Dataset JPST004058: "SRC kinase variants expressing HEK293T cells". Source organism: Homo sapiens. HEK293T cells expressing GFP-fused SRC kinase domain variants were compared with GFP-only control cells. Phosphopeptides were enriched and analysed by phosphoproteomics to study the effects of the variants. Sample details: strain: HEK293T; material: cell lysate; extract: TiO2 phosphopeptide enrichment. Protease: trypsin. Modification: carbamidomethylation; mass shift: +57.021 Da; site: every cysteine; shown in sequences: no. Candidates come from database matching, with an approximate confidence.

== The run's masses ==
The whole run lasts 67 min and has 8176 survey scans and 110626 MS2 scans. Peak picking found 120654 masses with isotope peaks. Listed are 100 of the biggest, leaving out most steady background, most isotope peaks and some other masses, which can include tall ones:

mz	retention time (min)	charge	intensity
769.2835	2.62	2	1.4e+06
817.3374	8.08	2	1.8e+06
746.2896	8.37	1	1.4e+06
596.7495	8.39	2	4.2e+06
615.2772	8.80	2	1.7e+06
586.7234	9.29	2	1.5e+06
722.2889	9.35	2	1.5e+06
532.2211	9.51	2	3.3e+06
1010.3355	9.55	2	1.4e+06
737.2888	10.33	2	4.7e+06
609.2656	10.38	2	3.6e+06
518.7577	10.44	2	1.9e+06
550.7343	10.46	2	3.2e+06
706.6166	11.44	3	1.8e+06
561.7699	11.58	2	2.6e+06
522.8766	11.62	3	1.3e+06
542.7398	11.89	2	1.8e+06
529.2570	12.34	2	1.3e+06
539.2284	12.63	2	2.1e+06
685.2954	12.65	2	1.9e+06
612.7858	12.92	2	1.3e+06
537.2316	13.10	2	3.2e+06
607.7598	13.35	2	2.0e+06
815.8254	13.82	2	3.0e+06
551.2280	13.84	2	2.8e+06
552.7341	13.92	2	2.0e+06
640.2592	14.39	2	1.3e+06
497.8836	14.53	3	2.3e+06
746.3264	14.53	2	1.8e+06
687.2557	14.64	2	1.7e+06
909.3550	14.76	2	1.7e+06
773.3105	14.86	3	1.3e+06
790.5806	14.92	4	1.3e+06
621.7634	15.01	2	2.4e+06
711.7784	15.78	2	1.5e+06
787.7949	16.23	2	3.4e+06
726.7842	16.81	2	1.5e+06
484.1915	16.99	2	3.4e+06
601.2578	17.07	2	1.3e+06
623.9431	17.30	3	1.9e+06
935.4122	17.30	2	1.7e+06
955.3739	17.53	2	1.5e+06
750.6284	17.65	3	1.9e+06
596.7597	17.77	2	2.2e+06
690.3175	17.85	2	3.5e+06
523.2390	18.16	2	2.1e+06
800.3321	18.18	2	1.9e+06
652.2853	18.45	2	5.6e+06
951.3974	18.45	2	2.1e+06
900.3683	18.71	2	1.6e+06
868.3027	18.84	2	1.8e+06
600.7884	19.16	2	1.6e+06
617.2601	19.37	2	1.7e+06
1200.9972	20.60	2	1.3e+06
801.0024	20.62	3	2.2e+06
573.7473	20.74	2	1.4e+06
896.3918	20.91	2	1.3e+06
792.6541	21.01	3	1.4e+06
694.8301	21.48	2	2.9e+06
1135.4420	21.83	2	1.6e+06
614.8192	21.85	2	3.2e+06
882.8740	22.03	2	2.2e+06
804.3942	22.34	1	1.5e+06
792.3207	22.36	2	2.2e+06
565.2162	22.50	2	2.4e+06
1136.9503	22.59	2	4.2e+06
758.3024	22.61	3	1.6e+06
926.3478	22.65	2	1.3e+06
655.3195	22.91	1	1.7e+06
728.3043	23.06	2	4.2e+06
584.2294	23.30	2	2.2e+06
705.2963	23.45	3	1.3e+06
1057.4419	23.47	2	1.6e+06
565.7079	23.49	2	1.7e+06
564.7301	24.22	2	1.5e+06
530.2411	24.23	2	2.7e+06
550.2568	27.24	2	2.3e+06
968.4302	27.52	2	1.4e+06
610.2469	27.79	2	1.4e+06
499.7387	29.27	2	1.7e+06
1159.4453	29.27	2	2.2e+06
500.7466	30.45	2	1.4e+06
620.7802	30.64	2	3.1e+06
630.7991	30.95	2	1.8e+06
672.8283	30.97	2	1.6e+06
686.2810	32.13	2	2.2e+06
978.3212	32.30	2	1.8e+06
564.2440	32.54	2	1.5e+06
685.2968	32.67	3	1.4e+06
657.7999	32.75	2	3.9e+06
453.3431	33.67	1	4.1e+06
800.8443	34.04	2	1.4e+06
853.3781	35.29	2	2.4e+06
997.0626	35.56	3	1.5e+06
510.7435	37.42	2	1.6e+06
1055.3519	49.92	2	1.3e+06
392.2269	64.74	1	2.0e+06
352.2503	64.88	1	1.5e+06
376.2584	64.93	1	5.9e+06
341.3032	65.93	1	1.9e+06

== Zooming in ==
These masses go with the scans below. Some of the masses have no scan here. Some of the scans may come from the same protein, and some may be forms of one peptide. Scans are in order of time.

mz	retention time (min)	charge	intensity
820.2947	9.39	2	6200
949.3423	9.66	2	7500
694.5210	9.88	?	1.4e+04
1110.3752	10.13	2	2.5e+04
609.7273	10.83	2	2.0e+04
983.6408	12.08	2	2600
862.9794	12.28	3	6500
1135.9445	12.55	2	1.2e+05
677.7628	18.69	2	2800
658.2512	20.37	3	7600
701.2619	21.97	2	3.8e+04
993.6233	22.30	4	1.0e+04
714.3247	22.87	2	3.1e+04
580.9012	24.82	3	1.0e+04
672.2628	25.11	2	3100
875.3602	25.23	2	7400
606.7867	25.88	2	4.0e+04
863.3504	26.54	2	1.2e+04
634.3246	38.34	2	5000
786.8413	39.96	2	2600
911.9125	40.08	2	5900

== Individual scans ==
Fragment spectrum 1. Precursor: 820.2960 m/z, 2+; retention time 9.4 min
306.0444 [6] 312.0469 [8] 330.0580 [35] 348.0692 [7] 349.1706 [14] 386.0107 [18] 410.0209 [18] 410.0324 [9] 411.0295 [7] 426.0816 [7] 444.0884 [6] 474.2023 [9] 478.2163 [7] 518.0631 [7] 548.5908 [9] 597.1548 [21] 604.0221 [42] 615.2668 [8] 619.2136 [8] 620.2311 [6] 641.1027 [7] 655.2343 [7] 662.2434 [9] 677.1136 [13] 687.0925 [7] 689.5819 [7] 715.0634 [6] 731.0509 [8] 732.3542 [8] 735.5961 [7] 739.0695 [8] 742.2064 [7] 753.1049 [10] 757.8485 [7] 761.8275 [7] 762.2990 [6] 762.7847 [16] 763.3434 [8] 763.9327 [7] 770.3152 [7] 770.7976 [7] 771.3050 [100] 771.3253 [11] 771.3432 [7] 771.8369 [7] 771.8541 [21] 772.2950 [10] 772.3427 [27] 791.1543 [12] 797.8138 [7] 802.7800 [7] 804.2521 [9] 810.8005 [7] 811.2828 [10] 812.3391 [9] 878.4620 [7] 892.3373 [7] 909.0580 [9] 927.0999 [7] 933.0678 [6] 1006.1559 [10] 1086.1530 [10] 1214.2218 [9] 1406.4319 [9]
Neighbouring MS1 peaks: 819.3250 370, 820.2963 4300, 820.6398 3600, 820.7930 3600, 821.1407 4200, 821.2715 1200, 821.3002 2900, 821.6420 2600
Identified fragments: y3 +DSK = 349.1706; y4 +E = 478.2163; y12(2+) = 762.7847; b4 = 474.2023; b6 +Y[Phospho]S = 804.2521; b11 = 1406.4319; precursor-H3PO4(2+) = 771.3050; precursor-H2O(2+) = 811.2828
Proposed sequence: DSDRY[Phospho]SDNEEDSK [0.30] or DSDRYS[Phospho]DNEEDSK [0.30]
From: Lamina-associated polypeptide 2, isoforms beta/gamma (TMPO, P42167), if the peptide is right

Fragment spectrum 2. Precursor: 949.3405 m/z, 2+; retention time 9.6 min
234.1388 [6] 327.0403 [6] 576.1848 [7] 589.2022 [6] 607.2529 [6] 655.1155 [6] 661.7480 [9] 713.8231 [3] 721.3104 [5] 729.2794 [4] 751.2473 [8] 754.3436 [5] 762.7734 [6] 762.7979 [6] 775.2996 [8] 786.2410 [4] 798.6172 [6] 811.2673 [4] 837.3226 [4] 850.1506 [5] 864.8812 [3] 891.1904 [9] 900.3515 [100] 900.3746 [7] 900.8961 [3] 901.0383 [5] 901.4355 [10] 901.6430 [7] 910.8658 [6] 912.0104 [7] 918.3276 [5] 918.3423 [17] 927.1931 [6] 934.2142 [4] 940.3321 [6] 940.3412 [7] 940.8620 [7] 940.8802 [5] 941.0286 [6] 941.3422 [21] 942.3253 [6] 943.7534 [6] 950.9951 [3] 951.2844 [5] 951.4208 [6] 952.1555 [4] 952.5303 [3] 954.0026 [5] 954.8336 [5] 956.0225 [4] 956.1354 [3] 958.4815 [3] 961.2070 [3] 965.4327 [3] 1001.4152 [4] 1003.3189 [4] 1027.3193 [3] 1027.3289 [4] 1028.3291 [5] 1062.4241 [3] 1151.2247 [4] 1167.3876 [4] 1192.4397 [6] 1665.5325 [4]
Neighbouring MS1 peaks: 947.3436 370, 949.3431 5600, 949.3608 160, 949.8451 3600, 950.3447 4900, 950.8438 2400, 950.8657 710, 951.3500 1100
Identified fragments: y2 +SK = 234.1388; y5 +EED = 607.2529; y8 +S[Phospho]DN = 1003.3189; y10(2+) +RY = 661.7480; y12(2+) +SD = 762.7734; b6 = 576.1848; precursor-H3PO4(2+) = 900.3515; precursor-H2O(2+) = 940.3321
Proposed sequence: GSNDSDRYS[Phospho]DNEEDSK [0.20] or GSNDSDRY[Phospho]SDNEEDSK [0.15]
From: Lamina-associated polypeptide 2, isoforms beta/gamma (TMPO, P42167), if the peptide is right

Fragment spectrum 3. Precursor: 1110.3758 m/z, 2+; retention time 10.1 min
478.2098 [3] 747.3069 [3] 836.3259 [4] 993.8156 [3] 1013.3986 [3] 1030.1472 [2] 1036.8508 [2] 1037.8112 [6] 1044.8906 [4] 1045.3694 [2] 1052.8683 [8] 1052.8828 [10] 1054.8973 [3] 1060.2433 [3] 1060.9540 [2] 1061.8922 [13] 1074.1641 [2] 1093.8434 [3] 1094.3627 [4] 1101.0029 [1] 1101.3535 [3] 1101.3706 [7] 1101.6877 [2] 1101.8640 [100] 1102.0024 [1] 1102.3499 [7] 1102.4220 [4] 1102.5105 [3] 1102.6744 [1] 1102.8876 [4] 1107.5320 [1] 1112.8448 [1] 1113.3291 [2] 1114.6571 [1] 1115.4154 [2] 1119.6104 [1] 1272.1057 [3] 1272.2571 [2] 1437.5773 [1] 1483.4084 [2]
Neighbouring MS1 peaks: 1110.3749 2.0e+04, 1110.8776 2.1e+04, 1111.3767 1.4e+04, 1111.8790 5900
Identified fragments: y4 = 478.2098; y7 +DNE = 836.3259; b16(2+) = 993.8156; y17-NH3(2+) = 1037.8112; precursor-H2O(2+) = 1101.3706; precursor-NH3(2+) = 1101.8640
Proposed sequence: QNGS[Phospho]NDSDRYS[Phospho]DNEEDSK [0.15] or QNGSNDSDRY[Phospho]S[Phospho]DNEEDSK [0.15] or QNGS[Phospho]NDSDRY[Phospho]SDNEEDSK [0.05] or QNGSNDS[Phospho]DRY[Phospho]SDNEEDSK [0.05]
From: Lamina-associated polypeptide 2, isoforms beta/gamma (TMPO, P42167), if the peptide is right

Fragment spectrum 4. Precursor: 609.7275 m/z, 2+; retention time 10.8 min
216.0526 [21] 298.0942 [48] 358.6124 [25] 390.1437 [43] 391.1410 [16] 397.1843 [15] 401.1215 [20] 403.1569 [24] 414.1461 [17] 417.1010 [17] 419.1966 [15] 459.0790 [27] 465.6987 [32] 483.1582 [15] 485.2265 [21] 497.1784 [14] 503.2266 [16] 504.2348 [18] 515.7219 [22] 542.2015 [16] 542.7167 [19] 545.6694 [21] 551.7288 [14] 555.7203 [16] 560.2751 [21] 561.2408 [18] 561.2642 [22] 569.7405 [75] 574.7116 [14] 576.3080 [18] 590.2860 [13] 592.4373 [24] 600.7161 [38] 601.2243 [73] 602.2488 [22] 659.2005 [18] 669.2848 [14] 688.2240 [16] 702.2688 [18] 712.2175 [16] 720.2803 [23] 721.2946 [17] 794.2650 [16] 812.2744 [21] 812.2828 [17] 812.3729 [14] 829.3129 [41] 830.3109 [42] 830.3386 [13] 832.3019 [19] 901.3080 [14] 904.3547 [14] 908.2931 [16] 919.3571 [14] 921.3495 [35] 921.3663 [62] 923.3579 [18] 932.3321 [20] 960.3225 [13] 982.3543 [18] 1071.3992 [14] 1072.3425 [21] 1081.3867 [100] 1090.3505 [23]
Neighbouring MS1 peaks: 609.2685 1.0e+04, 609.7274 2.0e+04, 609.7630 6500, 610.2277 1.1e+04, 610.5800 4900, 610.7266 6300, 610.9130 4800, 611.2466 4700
Identified fragments: y2 +Y[Phospho]K = 390.1437; y3 +L = 503.2266; y5 +CG = 720.2803; y7 +SN = 921.3495; y8 +C = 1081.3867; b2 +HC = 298.0942; b5 +SNC = 659.2005; b6(2+) +G = 358.6124; b7 +L = 829.3129; b8 +Y[Phospho] = 1072.3425; b7-NH3 = 812.2828; precursor-H2O(2+) = 600.7161; internal-GLY[Phospho] = 414.1461; b7 iso1 = 830.3109
Proposed sequence: HCSNCGLY[Phospho]K [0.99]
From: Protein MCM10 homolog (MCM10, Q7L590)

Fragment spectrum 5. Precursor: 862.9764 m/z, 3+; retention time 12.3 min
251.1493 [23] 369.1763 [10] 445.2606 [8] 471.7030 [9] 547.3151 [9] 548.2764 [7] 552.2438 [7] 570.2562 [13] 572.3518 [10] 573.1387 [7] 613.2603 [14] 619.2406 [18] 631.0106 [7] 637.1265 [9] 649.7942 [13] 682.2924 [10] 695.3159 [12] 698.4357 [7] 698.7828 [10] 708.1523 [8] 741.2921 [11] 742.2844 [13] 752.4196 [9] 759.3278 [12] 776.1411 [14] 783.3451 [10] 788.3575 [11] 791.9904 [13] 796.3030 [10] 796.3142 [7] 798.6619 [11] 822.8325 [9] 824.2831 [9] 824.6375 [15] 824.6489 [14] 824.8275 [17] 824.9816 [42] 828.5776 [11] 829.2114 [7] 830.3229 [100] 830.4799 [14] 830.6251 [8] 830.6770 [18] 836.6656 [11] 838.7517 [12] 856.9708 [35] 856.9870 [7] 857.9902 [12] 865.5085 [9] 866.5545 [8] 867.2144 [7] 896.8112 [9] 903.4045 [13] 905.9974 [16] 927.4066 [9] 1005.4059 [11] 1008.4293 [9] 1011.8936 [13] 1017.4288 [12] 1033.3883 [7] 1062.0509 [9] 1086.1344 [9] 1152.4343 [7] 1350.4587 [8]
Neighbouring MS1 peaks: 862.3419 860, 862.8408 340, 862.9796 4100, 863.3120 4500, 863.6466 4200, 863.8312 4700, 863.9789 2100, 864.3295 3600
Identified fragments: y4 = 445.2606; y9(2+) = 471.7030; y11(2+) +S[Phospho]Q = 619.2406; y14(2+) +S[Phospho]DQ = 824.2831; b2 +HL = 251.1493; b5 +DGE = 552.2438; b7 +ED = 796.3142; b12 = 1350.4587; y11-H3PO4(2+) = 570.2562; precursor-H3PO4(3+) = 830.3229; precursor-H2O(3+) = 856.9708
Proposed sequence: HLDGEEDGSS[Phospho]DQS[Phospho]QAS[Phospho]GTTGGRR [0.25] or HLDGEEDGSS[Phospho]DQS[Phospho]QASGTT[Phospho]GGRR [0.10] or HLDGEEDGSS[Phospho]DQS[Phospho]QASGT[Phospho]TGGRR [0.10] or HLDGEEDGSS[Phospho]DQSQAS[Phospho]GTT[Phospho]GGRR [0.05]
From: Melanoma-associated antigen D2 (MAGED2, Q9UNF1), if the peptide is right

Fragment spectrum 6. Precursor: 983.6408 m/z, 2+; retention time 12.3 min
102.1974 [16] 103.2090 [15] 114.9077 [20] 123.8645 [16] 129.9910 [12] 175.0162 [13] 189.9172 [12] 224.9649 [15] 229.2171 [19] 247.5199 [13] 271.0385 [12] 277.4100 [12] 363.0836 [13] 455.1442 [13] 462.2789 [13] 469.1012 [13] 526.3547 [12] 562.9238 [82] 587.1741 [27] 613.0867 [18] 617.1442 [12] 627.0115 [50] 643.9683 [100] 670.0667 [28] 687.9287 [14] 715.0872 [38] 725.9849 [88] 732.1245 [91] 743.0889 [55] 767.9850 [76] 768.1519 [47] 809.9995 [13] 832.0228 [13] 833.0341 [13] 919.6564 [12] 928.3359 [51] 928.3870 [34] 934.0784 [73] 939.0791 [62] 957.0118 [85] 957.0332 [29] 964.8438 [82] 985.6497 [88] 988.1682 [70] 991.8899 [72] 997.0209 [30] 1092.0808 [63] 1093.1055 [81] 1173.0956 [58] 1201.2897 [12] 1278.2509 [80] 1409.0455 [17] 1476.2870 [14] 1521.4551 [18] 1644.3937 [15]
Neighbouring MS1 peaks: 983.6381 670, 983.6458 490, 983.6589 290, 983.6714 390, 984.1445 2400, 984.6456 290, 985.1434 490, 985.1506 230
Identified fragments: -
Proposed sequence: no peptide assigned

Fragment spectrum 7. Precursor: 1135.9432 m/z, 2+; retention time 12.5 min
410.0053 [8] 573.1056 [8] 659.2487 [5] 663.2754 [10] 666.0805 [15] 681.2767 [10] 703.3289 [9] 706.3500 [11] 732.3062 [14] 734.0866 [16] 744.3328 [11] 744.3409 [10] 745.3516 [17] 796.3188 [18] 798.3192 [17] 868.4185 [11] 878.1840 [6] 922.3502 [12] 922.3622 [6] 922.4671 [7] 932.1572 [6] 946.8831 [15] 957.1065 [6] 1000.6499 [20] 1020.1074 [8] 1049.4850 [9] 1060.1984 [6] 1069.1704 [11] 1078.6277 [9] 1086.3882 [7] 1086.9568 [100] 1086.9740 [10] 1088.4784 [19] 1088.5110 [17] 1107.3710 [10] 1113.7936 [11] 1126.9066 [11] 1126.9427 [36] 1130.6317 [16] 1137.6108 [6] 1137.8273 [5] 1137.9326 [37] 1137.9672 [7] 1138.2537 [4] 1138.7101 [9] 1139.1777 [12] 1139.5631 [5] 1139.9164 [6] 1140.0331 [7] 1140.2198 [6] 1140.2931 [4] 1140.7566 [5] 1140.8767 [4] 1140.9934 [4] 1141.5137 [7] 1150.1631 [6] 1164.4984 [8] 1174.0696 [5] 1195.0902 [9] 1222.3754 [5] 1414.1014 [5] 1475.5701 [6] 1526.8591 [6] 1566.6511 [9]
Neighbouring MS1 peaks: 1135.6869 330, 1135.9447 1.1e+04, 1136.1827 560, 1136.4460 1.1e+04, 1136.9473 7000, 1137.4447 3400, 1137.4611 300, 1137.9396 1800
Identified fragments: y8 = 706.3500; y11 +QSQ = 1049.4850; y15 = 1475.5701; b6 = 681.2767; b7 +D = 796.3188; b10 +GSS[Phospho] = 1107.3710; b11 +D = 1222.3754; b6-H2O = 663.2754; b9-H2O = 922.3502; precursor-H3PO4(2+) = 1086.9568; precursor-H2O(2+) = 1126.9427
Proposed sequence: HLDGEEDGSS[Phospho]DQSQASGTTGGR [0.30] or HLDGEEDGS[Phospho]SDQSQASGTTGGR [0.30]
From: Melanoma-associated antigen D2 (MAGED2, Q9UNF1), if the peptide is right

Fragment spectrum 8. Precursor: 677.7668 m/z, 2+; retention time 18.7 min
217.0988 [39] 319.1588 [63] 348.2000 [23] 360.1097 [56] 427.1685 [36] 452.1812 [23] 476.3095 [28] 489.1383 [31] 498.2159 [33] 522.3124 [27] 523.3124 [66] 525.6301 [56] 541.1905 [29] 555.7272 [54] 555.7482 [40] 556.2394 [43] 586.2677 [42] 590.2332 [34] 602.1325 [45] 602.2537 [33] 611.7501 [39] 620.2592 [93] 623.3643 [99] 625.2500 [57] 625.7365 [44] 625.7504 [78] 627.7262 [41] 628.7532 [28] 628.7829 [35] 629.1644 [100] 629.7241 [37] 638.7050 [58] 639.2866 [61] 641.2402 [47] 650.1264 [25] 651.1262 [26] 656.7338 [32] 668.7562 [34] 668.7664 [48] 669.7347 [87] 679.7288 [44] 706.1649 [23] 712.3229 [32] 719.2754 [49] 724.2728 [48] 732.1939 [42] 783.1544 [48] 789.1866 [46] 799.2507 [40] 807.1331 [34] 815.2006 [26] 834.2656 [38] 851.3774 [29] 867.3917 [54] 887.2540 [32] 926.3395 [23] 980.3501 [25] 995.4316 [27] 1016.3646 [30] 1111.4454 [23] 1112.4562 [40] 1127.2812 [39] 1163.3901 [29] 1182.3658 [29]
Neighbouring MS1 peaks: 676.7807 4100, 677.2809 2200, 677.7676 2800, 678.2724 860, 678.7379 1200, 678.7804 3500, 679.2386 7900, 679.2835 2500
Identified fragments: y4 = 522.3124; y5 +T = 623.3643; y7 +EY[Phospho] = 995.4316; y7(2+) = 498.2159; y8(2+) +D = 555.7272; y9(2+) +E = 620.2592; b3 +DED = 360.1097; b4 +E = 489.1383; y9-NH3(2+) = 611.7501; b6-H2O = 815.2006; precursor-H3PO4(2+) = 628.7829; precursor-H2O(2+) = 668.7664; internal-PLH = 348.2000
Proposed sequence: DEDEY[Phospho]TPLHR [0.98]
From: Ankyrin repeat domain-containing protein 49 (ANKRD49, Q8WVL7)

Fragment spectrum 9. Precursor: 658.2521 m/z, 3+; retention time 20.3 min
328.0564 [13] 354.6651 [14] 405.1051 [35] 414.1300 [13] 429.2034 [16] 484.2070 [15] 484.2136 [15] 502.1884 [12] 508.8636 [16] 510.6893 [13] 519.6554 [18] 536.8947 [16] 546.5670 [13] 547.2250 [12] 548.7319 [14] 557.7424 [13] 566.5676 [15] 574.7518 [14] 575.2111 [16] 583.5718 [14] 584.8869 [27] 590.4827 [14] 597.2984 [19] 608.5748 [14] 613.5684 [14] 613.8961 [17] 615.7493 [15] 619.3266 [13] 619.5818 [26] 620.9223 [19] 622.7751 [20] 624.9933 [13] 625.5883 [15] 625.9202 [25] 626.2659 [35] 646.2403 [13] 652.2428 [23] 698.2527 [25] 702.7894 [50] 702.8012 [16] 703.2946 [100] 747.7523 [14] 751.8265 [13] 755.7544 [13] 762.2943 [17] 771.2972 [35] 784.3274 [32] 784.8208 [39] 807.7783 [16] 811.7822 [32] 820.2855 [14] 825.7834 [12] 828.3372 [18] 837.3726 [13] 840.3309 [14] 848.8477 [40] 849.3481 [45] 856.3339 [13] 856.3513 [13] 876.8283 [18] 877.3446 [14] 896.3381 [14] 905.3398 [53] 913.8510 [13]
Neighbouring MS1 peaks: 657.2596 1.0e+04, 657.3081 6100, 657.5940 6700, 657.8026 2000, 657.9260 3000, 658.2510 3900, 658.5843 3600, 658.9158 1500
Identified fragments: y9(2+) = 622.7751; y10(2+) +C = 702.7894; y11(2+) +Y = 784.3274; y12(2+) +E = 848.8477; b3 +DCE = 405.1051; y12-NH3(2+) = 840.3309; precursor-NH3(3+) = 652.2428; y10(2+) iso1 = 703.2946; y12(2+) iso1 = 849.3481
Proposed sequence: DCEYCQY[Phospho]HVQAQYK with an M+1 precursor [0.45]
From: Protein MCM10 homolog (MCM10, Q7L590), if the peptide is right

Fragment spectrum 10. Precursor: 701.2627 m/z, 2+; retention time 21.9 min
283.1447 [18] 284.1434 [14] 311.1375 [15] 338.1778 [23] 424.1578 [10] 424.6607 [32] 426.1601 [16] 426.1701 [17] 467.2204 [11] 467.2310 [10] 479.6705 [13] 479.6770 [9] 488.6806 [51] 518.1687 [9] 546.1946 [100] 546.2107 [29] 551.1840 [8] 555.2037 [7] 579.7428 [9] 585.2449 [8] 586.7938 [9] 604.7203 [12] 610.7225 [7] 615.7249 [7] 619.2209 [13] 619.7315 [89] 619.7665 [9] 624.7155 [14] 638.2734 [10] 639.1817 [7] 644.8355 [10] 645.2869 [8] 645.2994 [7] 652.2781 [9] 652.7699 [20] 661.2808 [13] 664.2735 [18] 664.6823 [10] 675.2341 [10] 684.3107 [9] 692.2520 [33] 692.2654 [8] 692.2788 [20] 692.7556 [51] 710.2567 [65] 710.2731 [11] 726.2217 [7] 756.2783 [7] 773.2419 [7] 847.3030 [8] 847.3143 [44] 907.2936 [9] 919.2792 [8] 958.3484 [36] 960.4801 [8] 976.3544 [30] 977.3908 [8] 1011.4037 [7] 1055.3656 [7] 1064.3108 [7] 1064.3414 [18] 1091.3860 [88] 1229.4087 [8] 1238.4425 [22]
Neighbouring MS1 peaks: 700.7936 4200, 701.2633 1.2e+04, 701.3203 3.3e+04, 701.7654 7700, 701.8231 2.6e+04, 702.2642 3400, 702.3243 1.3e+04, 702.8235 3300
Identified fragments: y2 +YR = 338.1778; y3 +E = 467.2204; y4 +Y[Phospho] = 710.2567; y5 +H = 847.3143; y5(2+) = 424.1578; y6 +E = 976.3544; y6(2+) = 488.6806; y7 +D = 1091.3860; y7(2+) = 546.1946; y8 +F = 1238.4425; y8(2+) = 619.7315; b2 +YF = 311.1375; b3 +D = 426.1701; b4 +E = 555.2037; b5 +H = 692.2654; b7 +Y[Phospho]E = 1064.3414; y6-H2O = 958.3484; y6-H2O(2+) = 479.6770; y8-H2O(2+) = 610.7225; a2 = 283.1447; a5 = 664.2735; precursor-H3PO4(2+) = 652.2781; precursor-H2O(2+) = 692.2520; precursor-NH3(2+) = 692.7556; internal-EHY[Phospho]E = 639.1817
Proposed sequence: YFDEHY[Phospho]EYR [0.99]
From: Cyclin-dependent kinases regulatory subunit 2 (CKS2, P33552)

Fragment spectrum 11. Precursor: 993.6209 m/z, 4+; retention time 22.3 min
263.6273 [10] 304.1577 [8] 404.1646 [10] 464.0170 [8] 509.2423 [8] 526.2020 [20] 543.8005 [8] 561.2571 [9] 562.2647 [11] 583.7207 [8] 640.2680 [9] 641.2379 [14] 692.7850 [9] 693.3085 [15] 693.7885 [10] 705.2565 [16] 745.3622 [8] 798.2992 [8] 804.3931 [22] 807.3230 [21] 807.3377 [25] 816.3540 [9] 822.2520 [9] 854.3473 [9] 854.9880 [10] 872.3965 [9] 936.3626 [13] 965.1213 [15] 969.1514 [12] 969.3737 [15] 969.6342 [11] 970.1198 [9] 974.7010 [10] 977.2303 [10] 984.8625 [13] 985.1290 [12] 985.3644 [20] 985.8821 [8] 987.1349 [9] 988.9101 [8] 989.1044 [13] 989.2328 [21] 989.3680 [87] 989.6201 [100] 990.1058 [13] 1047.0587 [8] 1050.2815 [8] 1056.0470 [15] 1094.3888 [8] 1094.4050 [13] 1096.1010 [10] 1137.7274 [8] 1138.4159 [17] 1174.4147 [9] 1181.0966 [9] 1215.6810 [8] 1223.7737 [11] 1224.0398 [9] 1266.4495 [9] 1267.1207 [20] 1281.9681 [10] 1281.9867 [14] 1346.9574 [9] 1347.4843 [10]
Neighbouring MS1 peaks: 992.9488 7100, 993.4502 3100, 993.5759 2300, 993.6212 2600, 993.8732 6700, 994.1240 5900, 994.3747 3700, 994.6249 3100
Identified fragments: y2 +ER = 304.1577; y4 +QE = 561.2571; y6 +DM = 807.3230; y6(2+) = 404.1646; y7 +E = 936.3626; y8(2+) +D = 526.2020; y9(2+) +D = 583.7207; y11(2+) +EN = 705.2565; y13(2+) +GE = 798.2992; b7 = 872.3965; b20(2+) = 1281.9867; b20(3+) = 854.9880; b27(3+) = 1137.7274; b30(3+) +QEE = 1266.4495; precursor-H2O(4+) = 989.1044; precursor-NH3(4+) = 989.3680; precursor-NH3(4+) iso1 = 989.6201
Proposed sequence: EKQEEEVDY[Phospho]ESEEEEEREGEENDDEDMQEER [0.75] or EKQEEEVDYES[Phospho]EEEEEREGEENDDEDMQEER [0.15]
From: DNA-directed RNA polymerase I subunit RPA1 (POLR1A, O95602)

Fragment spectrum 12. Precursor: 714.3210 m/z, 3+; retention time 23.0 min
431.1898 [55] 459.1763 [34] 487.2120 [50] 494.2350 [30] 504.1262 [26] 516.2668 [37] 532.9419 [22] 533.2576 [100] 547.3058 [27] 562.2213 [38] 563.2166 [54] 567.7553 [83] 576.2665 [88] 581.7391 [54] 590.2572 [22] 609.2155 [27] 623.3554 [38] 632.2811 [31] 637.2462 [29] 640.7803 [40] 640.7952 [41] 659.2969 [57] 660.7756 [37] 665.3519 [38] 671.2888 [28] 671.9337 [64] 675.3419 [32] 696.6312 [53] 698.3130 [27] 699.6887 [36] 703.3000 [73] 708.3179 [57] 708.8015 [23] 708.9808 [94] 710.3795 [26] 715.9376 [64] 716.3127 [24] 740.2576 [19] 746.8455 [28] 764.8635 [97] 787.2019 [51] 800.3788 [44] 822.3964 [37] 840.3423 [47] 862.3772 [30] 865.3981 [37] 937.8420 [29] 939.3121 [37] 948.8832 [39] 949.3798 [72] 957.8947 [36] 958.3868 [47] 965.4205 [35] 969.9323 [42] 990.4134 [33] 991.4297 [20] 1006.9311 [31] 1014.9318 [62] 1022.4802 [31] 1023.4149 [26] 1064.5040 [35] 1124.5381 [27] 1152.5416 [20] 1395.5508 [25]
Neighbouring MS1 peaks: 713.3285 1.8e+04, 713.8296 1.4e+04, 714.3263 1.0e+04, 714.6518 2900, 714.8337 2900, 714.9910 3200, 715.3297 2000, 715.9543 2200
Identified fragments: y5 = 547.3058; y7(2+) +AY[Phospho] = 431.1898; y8 +E = 990.4134; y16(2+) = 957.8947; b7 = 822.3964; b9 +QN = 1064.5040; b10(2+) +S = 576.2665; b11(2+) +E = 640.7952; y16-H2O(2+) = 948.8832; y16-NH3(2+) = 949.3798; b6-H2O = 675.3419; b10-NH3(2+) = 567.7553; b11-NH3(2+) = 632.2811; precursor-H2O(3+) = 708.3179
Proposed sequence: LLEAHEEQNSEAY[Phospho]TEAVK [0.90]
From: Beta-soluble NSF attachment protein (NAPB, Q9H115)

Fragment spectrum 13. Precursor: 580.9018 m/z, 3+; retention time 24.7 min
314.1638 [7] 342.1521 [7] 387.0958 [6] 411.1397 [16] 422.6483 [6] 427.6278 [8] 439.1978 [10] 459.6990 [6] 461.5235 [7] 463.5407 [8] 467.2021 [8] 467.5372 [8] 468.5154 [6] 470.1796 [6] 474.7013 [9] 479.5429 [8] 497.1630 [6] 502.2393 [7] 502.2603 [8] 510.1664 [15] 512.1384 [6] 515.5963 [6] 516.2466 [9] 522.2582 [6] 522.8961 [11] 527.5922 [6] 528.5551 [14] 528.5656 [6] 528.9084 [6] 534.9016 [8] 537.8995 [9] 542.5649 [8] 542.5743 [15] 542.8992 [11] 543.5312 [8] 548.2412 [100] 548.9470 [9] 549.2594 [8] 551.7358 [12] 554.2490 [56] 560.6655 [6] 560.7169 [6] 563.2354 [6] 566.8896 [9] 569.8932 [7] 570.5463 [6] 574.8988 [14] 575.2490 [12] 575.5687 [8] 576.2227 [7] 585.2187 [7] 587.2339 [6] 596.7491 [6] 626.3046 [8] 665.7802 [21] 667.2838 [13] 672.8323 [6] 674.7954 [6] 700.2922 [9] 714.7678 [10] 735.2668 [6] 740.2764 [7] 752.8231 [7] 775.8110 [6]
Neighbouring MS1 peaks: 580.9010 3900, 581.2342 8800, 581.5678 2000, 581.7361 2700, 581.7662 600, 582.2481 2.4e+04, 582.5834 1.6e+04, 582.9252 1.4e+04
Identified fragments: y7(2+) = 551.7358; y9(2+) +PM = 665.7802; b3 +SRS[Phospho] = 411.1397; b7(2+) = 510.1664; b10(2+) +MYR = 735.2668; y10-H3PO4(2+) = 700.2922; y10-H2O(2+) = 740.2764; precursor-H3PO4(3+) = 548.2412; precursor-H2O(3+) = 574.8988; internal-MHY[Phospho] = 512.1384
Proposed sequence: SRS[Phospho]PMHY[Phospho]MYRPR [0.50] or SRS[Phospho]PMHYMY[Phospho]RPR [0.35]
From: Zinc finger protein 638 (ZNF638, Q14966)

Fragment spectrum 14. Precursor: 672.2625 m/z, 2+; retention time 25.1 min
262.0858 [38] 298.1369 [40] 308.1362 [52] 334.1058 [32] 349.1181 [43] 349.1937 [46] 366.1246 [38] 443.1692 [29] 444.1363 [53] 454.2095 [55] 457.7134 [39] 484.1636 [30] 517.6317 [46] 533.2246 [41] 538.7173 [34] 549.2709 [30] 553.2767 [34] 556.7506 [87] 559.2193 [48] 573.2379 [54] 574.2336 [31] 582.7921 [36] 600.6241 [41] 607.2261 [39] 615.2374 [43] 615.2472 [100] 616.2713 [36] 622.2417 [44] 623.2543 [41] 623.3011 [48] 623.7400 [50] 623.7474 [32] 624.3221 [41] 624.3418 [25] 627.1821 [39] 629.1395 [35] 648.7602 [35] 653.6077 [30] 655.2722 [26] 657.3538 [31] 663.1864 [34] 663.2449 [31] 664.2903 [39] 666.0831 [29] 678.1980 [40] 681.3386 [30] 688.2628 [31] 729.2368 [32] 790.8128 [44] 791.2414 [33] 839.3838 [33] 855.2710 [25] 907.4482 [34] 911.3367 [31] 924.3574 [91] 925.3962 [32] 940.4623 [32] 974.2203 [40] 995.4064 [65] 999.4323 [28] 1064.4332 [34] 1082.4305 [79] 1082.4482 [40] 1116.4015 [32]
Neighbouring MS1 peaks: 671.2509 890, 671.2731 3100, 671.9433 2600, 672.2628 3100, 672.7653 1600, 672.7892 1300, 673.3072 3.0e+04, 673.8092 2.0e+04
Identified fragments: y3 +FCK = 454.2095; y4 +V = 553.2767; y5 +Q = 681.3386; y6 +Y[Phospho] = 924.3574; y7 +A = 995.4064; y8 +S = 1082.4305; y9(2+) +M[Oxidation] = 615.2374; b2 +NM[Oxidation] = 262.0858; b3 +S = 349.1181; b5 +AY[Phospho] = 663.1864; b6 +Q = 791.2414; y8-H2O = 1064.4332; precursor-H2O(2+) = 663.2449
Proposed sequence: NM[Oxidation]SAY[Phospho]QVFCK [0.99]
From: HMG domain-containing protein 4 (HMGXB4, Q9UGU5)

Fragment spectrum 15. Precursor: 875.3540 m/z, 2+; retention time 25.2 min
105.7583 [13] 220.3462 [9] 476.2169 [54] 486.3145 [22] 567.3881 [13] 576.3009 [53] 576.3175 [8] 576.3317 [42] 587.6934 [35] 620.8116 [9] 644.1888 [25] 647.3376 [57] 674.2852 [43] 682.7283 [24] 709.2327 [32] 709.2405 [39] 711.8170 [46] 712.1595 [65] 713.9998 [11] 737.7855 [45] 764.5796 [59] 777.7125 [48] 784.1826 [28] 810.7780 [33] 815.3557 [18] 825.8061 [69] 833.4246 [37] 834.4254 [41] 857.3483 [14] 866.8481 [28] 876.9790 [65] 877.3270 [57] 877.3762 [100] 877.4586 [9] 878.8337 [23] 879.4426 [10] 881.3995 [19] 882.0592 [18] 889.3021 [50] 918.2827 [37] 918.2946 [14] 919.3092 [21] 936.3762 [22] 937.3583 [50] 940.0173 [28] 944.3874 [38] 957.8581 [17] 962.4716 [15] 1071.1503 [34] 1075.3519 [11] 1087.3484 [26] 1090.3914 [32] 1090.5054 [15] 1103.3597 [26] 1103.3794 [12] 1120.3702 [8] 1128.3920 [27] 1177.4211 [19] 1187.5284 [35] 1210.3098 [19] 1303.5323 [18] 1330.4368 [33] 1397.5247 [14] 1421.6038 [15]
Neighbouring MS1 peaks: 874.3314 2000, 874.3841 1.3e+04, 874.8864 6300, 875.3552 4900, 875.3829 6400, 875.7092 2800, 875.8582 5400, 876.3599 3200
Identified fragments: y5 = 576.3009; y6 +A = 647.3376; y7 +W = 833.4246; y8 +E = 962.4716; y9 +Q = 1090.5054; y13(2+) = 825.8061; b8 = 1103.3794; precursor-NH3(2+) = 866.8481
Proposed sequence: VDDY[Phospho]SQEWAAQTEK [0.75] or VDDYS[Phospho]QEWAAQTEK [0.15]
From: DNA-directed RNA polymerase I subunit RPA1 (POLR1A, O95602)

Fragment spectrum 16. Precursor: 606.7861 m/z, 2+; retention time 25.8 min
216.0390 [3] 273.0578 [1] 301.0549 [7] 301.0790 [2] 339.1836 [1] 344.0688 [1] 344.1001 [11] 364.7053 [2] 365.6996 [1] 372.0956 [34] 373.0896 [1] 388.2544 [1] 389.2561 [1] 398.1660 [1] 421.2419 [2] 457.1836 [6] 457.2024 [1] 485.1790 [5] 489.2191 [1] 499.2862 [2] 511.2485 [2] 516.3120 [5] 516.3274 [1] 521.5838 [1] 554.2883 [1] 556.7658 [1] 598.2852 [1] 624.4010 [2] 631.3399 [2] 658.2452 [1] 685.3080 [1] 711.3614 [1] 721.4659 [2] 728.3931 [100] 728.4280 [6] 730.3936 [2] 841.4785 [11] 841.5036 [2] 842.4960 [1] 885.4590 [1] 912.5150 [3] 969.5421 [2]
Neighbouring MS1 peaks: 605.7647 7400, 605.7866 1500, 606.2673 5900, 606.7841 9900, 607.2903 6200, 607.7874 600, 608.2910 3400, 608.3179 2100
Identified fragments: y4 = 388.2544; y5 +Q = 516.3120; y6 +D = 631.3399; y7 +P = 728.3931; y8 +L = 841.4785; y8(2+) = 421.2419; y9 +A = 912.5150; y10 +G = 969.5421; b2 +Y[Phospho]G = 301.0549; b3 +A = 372.0956; b4 +L = 485.1790; y5-NH3 = 499.2862; y7-NH3 = 711.3614; a1 = 216.0390; a3 = 344.1001; a4 = 457.1836; internal-PDQG = 398.1660; internal-PDQGI = 511.2485
Proposed sequence: Y[Phospho]GALPDQGIAK [0.99]
From: Immunoglobulin-binding protein 1 (IGBP1, P78318)

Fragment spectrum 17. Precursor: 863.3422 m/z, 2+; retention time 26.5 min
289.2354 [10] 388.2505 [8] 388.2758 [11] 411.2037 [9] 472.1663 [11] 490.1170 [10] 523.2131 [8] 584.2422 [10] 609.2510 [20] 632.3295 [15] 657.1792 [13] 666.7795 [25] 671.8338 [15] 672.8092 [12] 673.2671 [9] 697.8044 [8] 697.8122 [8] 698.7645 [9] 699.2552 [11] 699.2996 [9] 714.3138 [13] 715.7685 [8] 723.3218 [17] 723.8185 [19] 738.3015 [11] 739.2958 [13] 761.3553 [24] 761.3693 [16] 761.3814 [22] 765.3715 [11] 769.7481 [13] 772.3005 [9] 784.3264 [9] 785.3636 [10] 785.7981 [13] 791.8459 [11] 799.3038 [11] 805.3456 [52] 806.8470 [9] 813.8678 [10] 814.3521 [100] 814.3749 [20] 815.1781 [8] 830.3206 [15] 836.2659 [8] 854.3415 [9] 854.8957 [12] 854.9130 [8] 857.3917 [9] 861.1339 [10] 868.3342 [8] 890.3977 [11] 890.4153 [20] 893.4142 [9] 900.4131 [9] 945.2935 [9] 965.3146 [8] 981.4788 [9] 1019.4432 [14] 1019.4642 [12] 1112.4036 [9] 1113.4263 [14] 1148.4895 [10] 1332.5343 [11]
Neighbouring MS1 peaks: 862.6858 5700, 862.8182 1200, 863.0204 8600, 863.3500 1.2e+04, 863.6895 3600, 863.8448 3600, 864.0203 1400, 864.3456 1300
Identified fragments: y4 = 388.2505; y6 +ED = 632.3295; y7 +E = 761.3693; y8 +E = 890.4153; y9 +E = 1019.4432; y10 +E = 1148.4895; y12(2+) +DS[Phospho] = 715.7685; y13(2+) +L = 772.3005; b7 = 836.2659; b8 +E = 965.3146; y12-H3PO4 = 1332.5343; y12-H3PO4(2+) = 666.7795; y13-H3PO4(2+) = 723.3218; y14-NH3(2+) = 799.3038; b6-H3PO4 = 609.2510; b7-H3PO4 = 738.3015; precursor-H3PO4(2+) = 814.3521; precursor-H2O(2+) = 854.3415; y13-H3PO4(2+) iso1 = 723.8185
Proposed sequence: [Gln->pyro-Glu]-QALDS[Phospho]EEEEEDVAAK [0.99]
From: Reticulophagy regulator 2 (RETREG2, Q8NC44)

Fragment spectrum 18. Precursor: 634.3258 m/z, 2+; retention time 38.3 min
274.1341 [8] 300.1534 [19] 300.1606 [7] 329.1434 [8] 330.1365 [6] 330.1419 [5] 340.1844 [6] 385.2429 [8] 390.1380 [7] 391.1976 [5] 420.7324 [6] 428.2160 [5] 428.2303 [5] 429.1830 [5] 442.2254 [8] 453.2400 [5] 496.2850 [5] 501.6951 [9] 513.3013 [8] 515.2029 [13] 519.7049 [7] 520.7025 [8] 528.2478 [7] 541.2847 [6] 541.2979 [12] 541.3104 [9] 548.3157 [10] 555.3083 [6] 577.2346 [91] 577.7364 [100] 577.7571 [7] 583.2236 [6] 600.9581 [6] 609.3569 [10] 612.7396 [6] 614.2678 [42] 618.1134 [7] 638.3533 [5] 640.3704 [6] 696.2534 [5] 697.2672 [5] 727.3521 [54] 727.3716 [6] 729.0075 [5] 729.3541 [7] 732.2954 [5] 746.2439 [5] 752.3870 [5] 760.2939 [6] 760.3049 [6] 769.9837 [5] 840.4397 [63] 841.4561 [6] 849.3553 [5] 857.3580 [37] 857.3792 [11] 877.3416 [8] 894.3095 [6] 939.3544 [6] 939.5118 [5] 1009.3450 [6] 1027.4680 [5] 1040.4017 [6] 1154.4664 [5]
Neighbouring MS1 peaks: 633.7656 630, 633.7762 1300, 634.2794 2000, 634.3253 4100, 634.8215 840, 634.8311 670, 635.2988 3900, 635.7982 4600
Identified fragments: y3 +PY[Phospho]R = 515.2029; y4 +V = 614.2678; y5 +I = 727.3521; y6 +L = 840.4397; y7 +V = 939.5118; b3 +VND = 329.1434; b4 +V = 428.2160; b5 +L = 541.2979; a5 = 513.3013
Proposed sequence: VNDVLIVPY[Phospho]R [0.99]
From: Zinc finger protein 638 (ZNF638, Q14966)

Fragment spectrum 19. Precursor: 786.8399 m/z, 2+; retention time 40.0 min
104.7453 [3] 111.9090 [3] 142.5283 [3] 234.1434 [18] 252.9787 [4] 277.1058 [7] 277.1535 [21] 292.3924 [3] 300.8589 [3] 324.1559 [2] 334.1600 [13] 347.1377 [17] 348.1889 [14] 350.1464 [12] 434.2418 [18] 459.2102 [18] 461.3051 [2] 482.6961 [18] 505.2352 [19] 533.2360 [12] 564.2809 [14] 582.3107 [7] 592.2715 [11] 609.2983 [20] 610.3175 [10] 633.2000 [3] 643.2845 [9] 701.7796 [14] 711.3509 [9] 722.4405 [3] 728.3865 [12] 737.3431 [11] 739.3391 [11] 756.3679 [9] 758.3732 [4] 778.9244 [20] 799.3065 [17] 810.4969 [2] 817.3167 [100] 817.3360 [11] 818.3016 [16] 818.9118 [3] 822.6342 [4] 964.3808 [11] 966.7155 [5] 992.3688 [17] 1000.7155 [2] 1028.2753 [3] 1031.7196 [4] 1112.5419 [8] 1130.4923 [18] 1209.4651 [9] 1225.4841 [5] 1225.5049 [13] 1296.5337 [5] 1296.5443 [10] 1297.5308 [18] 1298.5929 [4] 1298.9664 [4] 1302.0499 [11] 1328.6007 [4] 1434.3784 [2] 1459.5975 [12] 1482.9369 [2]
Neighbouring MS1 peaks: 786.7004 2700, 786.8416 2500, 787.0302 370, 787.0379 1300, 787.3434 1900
Identified fragments: y2 +SK = 234.1434; y7 = 817.3167; y8 +F = 964.3808; y8(2+) = 482.6961; y10 +NF = 1225.4841; y11 +A = 1296.5337; y12 +Y = 1459.5975; b2 +IY = 277.1535; b3 +A = 348.1889; b5 +NF = 609.2983; b6 +F = 756.3679; y7-H2O = 799.3065; b5-NH3 = 592.2715; b6-NH3 = 739.3391
Proposed sequence: IYANFFPY[Phospho]GDASK [0.98]
From: Neuron-specific calcium-binding protein hippocalcin (HPCA, P84074) (or a close relative)

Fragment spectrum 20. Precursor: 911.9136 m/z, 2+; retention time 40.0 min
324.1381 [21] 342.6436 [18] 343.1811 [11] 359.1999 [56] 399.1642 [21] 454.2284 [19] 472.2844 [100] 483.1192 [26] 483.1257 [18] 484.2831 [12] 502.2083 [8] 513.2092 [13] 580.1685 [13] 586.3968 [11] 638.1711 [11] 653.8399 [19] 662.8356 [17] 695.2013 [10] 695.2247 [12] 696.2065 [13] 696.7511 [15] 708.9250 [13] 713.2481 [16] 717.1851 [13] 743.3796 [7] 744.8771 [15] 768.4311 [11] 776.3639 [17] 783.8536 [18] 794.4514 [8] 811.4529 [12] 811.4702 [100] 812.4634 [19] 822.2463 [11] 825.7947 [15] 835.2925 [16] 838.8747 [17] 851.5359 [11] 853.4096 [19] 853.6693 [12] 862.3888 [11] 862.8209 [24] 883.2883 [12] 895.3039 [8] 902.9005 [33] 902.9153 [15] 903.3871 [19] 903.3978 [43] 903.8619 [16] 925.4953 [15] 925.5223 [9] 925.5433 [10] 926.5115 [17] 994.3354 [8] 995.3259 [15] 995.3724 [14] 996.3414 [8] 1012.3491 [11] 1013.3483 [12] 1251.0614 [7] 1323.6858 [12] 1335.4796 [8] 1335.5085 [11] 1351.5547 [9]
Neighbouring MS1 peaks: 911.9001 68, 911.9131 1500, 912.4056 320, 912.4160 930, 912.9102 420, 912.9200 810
Identified fragments: y3 +PSR = 359.1999; y4 +L = 472.2844; y7 +PEI = 811.4702; y8 +N = 925.5223; y11 +PDW = 1323.6858; y12(2+) +Y[Phospho] = 783.8536; b7 = 1012.3491; b10 +PEI = 1351.5547; y7-NH3 = 794.4514; y13-H2O(2+) = 838.8747; b3-NH3 = 483.1257; b5-NH3 = 695.2013; b7-H2O = 994.3354; b7-NH3 = 995.3259; precursor-H2O(2+) = 902.9005; precursor-NH3(2+) = 903.3978; internal-PDW = 399.1642; internal-NPEI = 454.2284; internal-PDWN = 513.2092; b7 iso1 = 1013.3483
Proposed sequence: QQY[Phospho]PDWNPEILPSR [0.90]
From: Zinc finger protein 638 (ZNF638, Q14966)

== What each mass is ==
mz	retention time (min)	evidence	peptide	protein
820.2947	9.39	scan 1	DSDRY[Phospho]SDNEEDSK (only a guess)	TMPO, if the peptide is right
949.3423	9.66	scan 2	GSNDSDRYS[Phospho]DNEEDSK (only a guess)	TMPO, if the peptide is right
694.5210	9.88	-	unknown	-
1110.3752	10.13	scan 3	QNGS[Phospho]NDSDRYS[Phospho]DNEEDSK (only a guess)	TMPO, if the peptide is right
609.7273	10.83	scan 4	HCSNCGLY[Phospho]K	MCM10
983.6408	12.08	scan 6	unknown	-
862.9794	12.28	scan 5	HLDGEEDGSS[Phospho]DQS[Phospho]QAS[Phospho]GTTGGRR (only a guess)	MAGED2, if the peptide is right
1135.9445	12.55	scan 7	HLDGEEDGSS[Phospho]DQSQASGTTGGR (only a guess)	MAGED2, if the peptide is right
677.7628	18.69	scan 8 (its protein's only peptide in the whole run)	DEDEY[Phospho]TPLHR	ANKRD49 (rests on one peptide)
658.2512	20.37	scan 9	DCEYCQY[Phospho]HVQAQYK with an M+1 precursor (only a guess)	MCM10, if the peptide is right
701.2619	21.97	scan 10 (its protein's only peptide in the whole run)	YFDEHY[Phospho]EYR	CKS2 (rests on one peptide)
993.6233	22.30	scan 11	EKQEEEVDY[Phospho]ESEEEEEREGEENDDEDMQEER (site uncertain)	POLR1A
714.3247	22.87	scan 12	LLEAHEEQNSEAY[Phospho]TEAVK	NAPB
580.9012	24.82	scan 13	SRS[Phospho]PMHY[Phospho]MYRPR (site uncertain)	ZNF638
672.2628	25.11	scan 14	NM[Oxidation]SAY[Phospho]QVFCK	HMGXB4
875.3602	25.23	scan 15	VDDY[Phospho]SQEWAAQTEK (site uncertain)	POLR1A
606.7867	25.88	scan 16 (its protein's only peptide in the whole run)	Y[Phospho]GALPDQGIAK	IGBP1 (rests on one peptide)
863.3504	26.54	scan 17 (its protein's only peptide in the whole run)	[Gln->pyro-Glu]-QALDS[Phospho]EEEEEDVAAK	RETREG2 (rests on one peptide)
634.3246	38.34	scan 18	VNDVLIVPY[Phospho]R	ZNF638
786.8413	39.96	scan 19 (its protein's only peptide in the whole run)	IYANFFPY[Phospho]GDASK	HPCA (or a close relative) (rests on one peptide)
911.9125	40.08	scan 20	QQY[Phospho]PDWNPEILPSR	ZNF638

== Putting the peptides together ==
- Scans 11 and 15: 2 peptides of DNA-directed RNA polymerase I subunit RPA1 (POLR1A, O95602). These scans cover residues 1167-1180 and 1419-1449 of its 1720 residues.
- Scans 13, 18 and 20: 3 peptides of Zinc finger protein 638 (ZNF638, Q14966). These scans cover residues 459-472, 508-519 and 703-712 of its 1978 residues.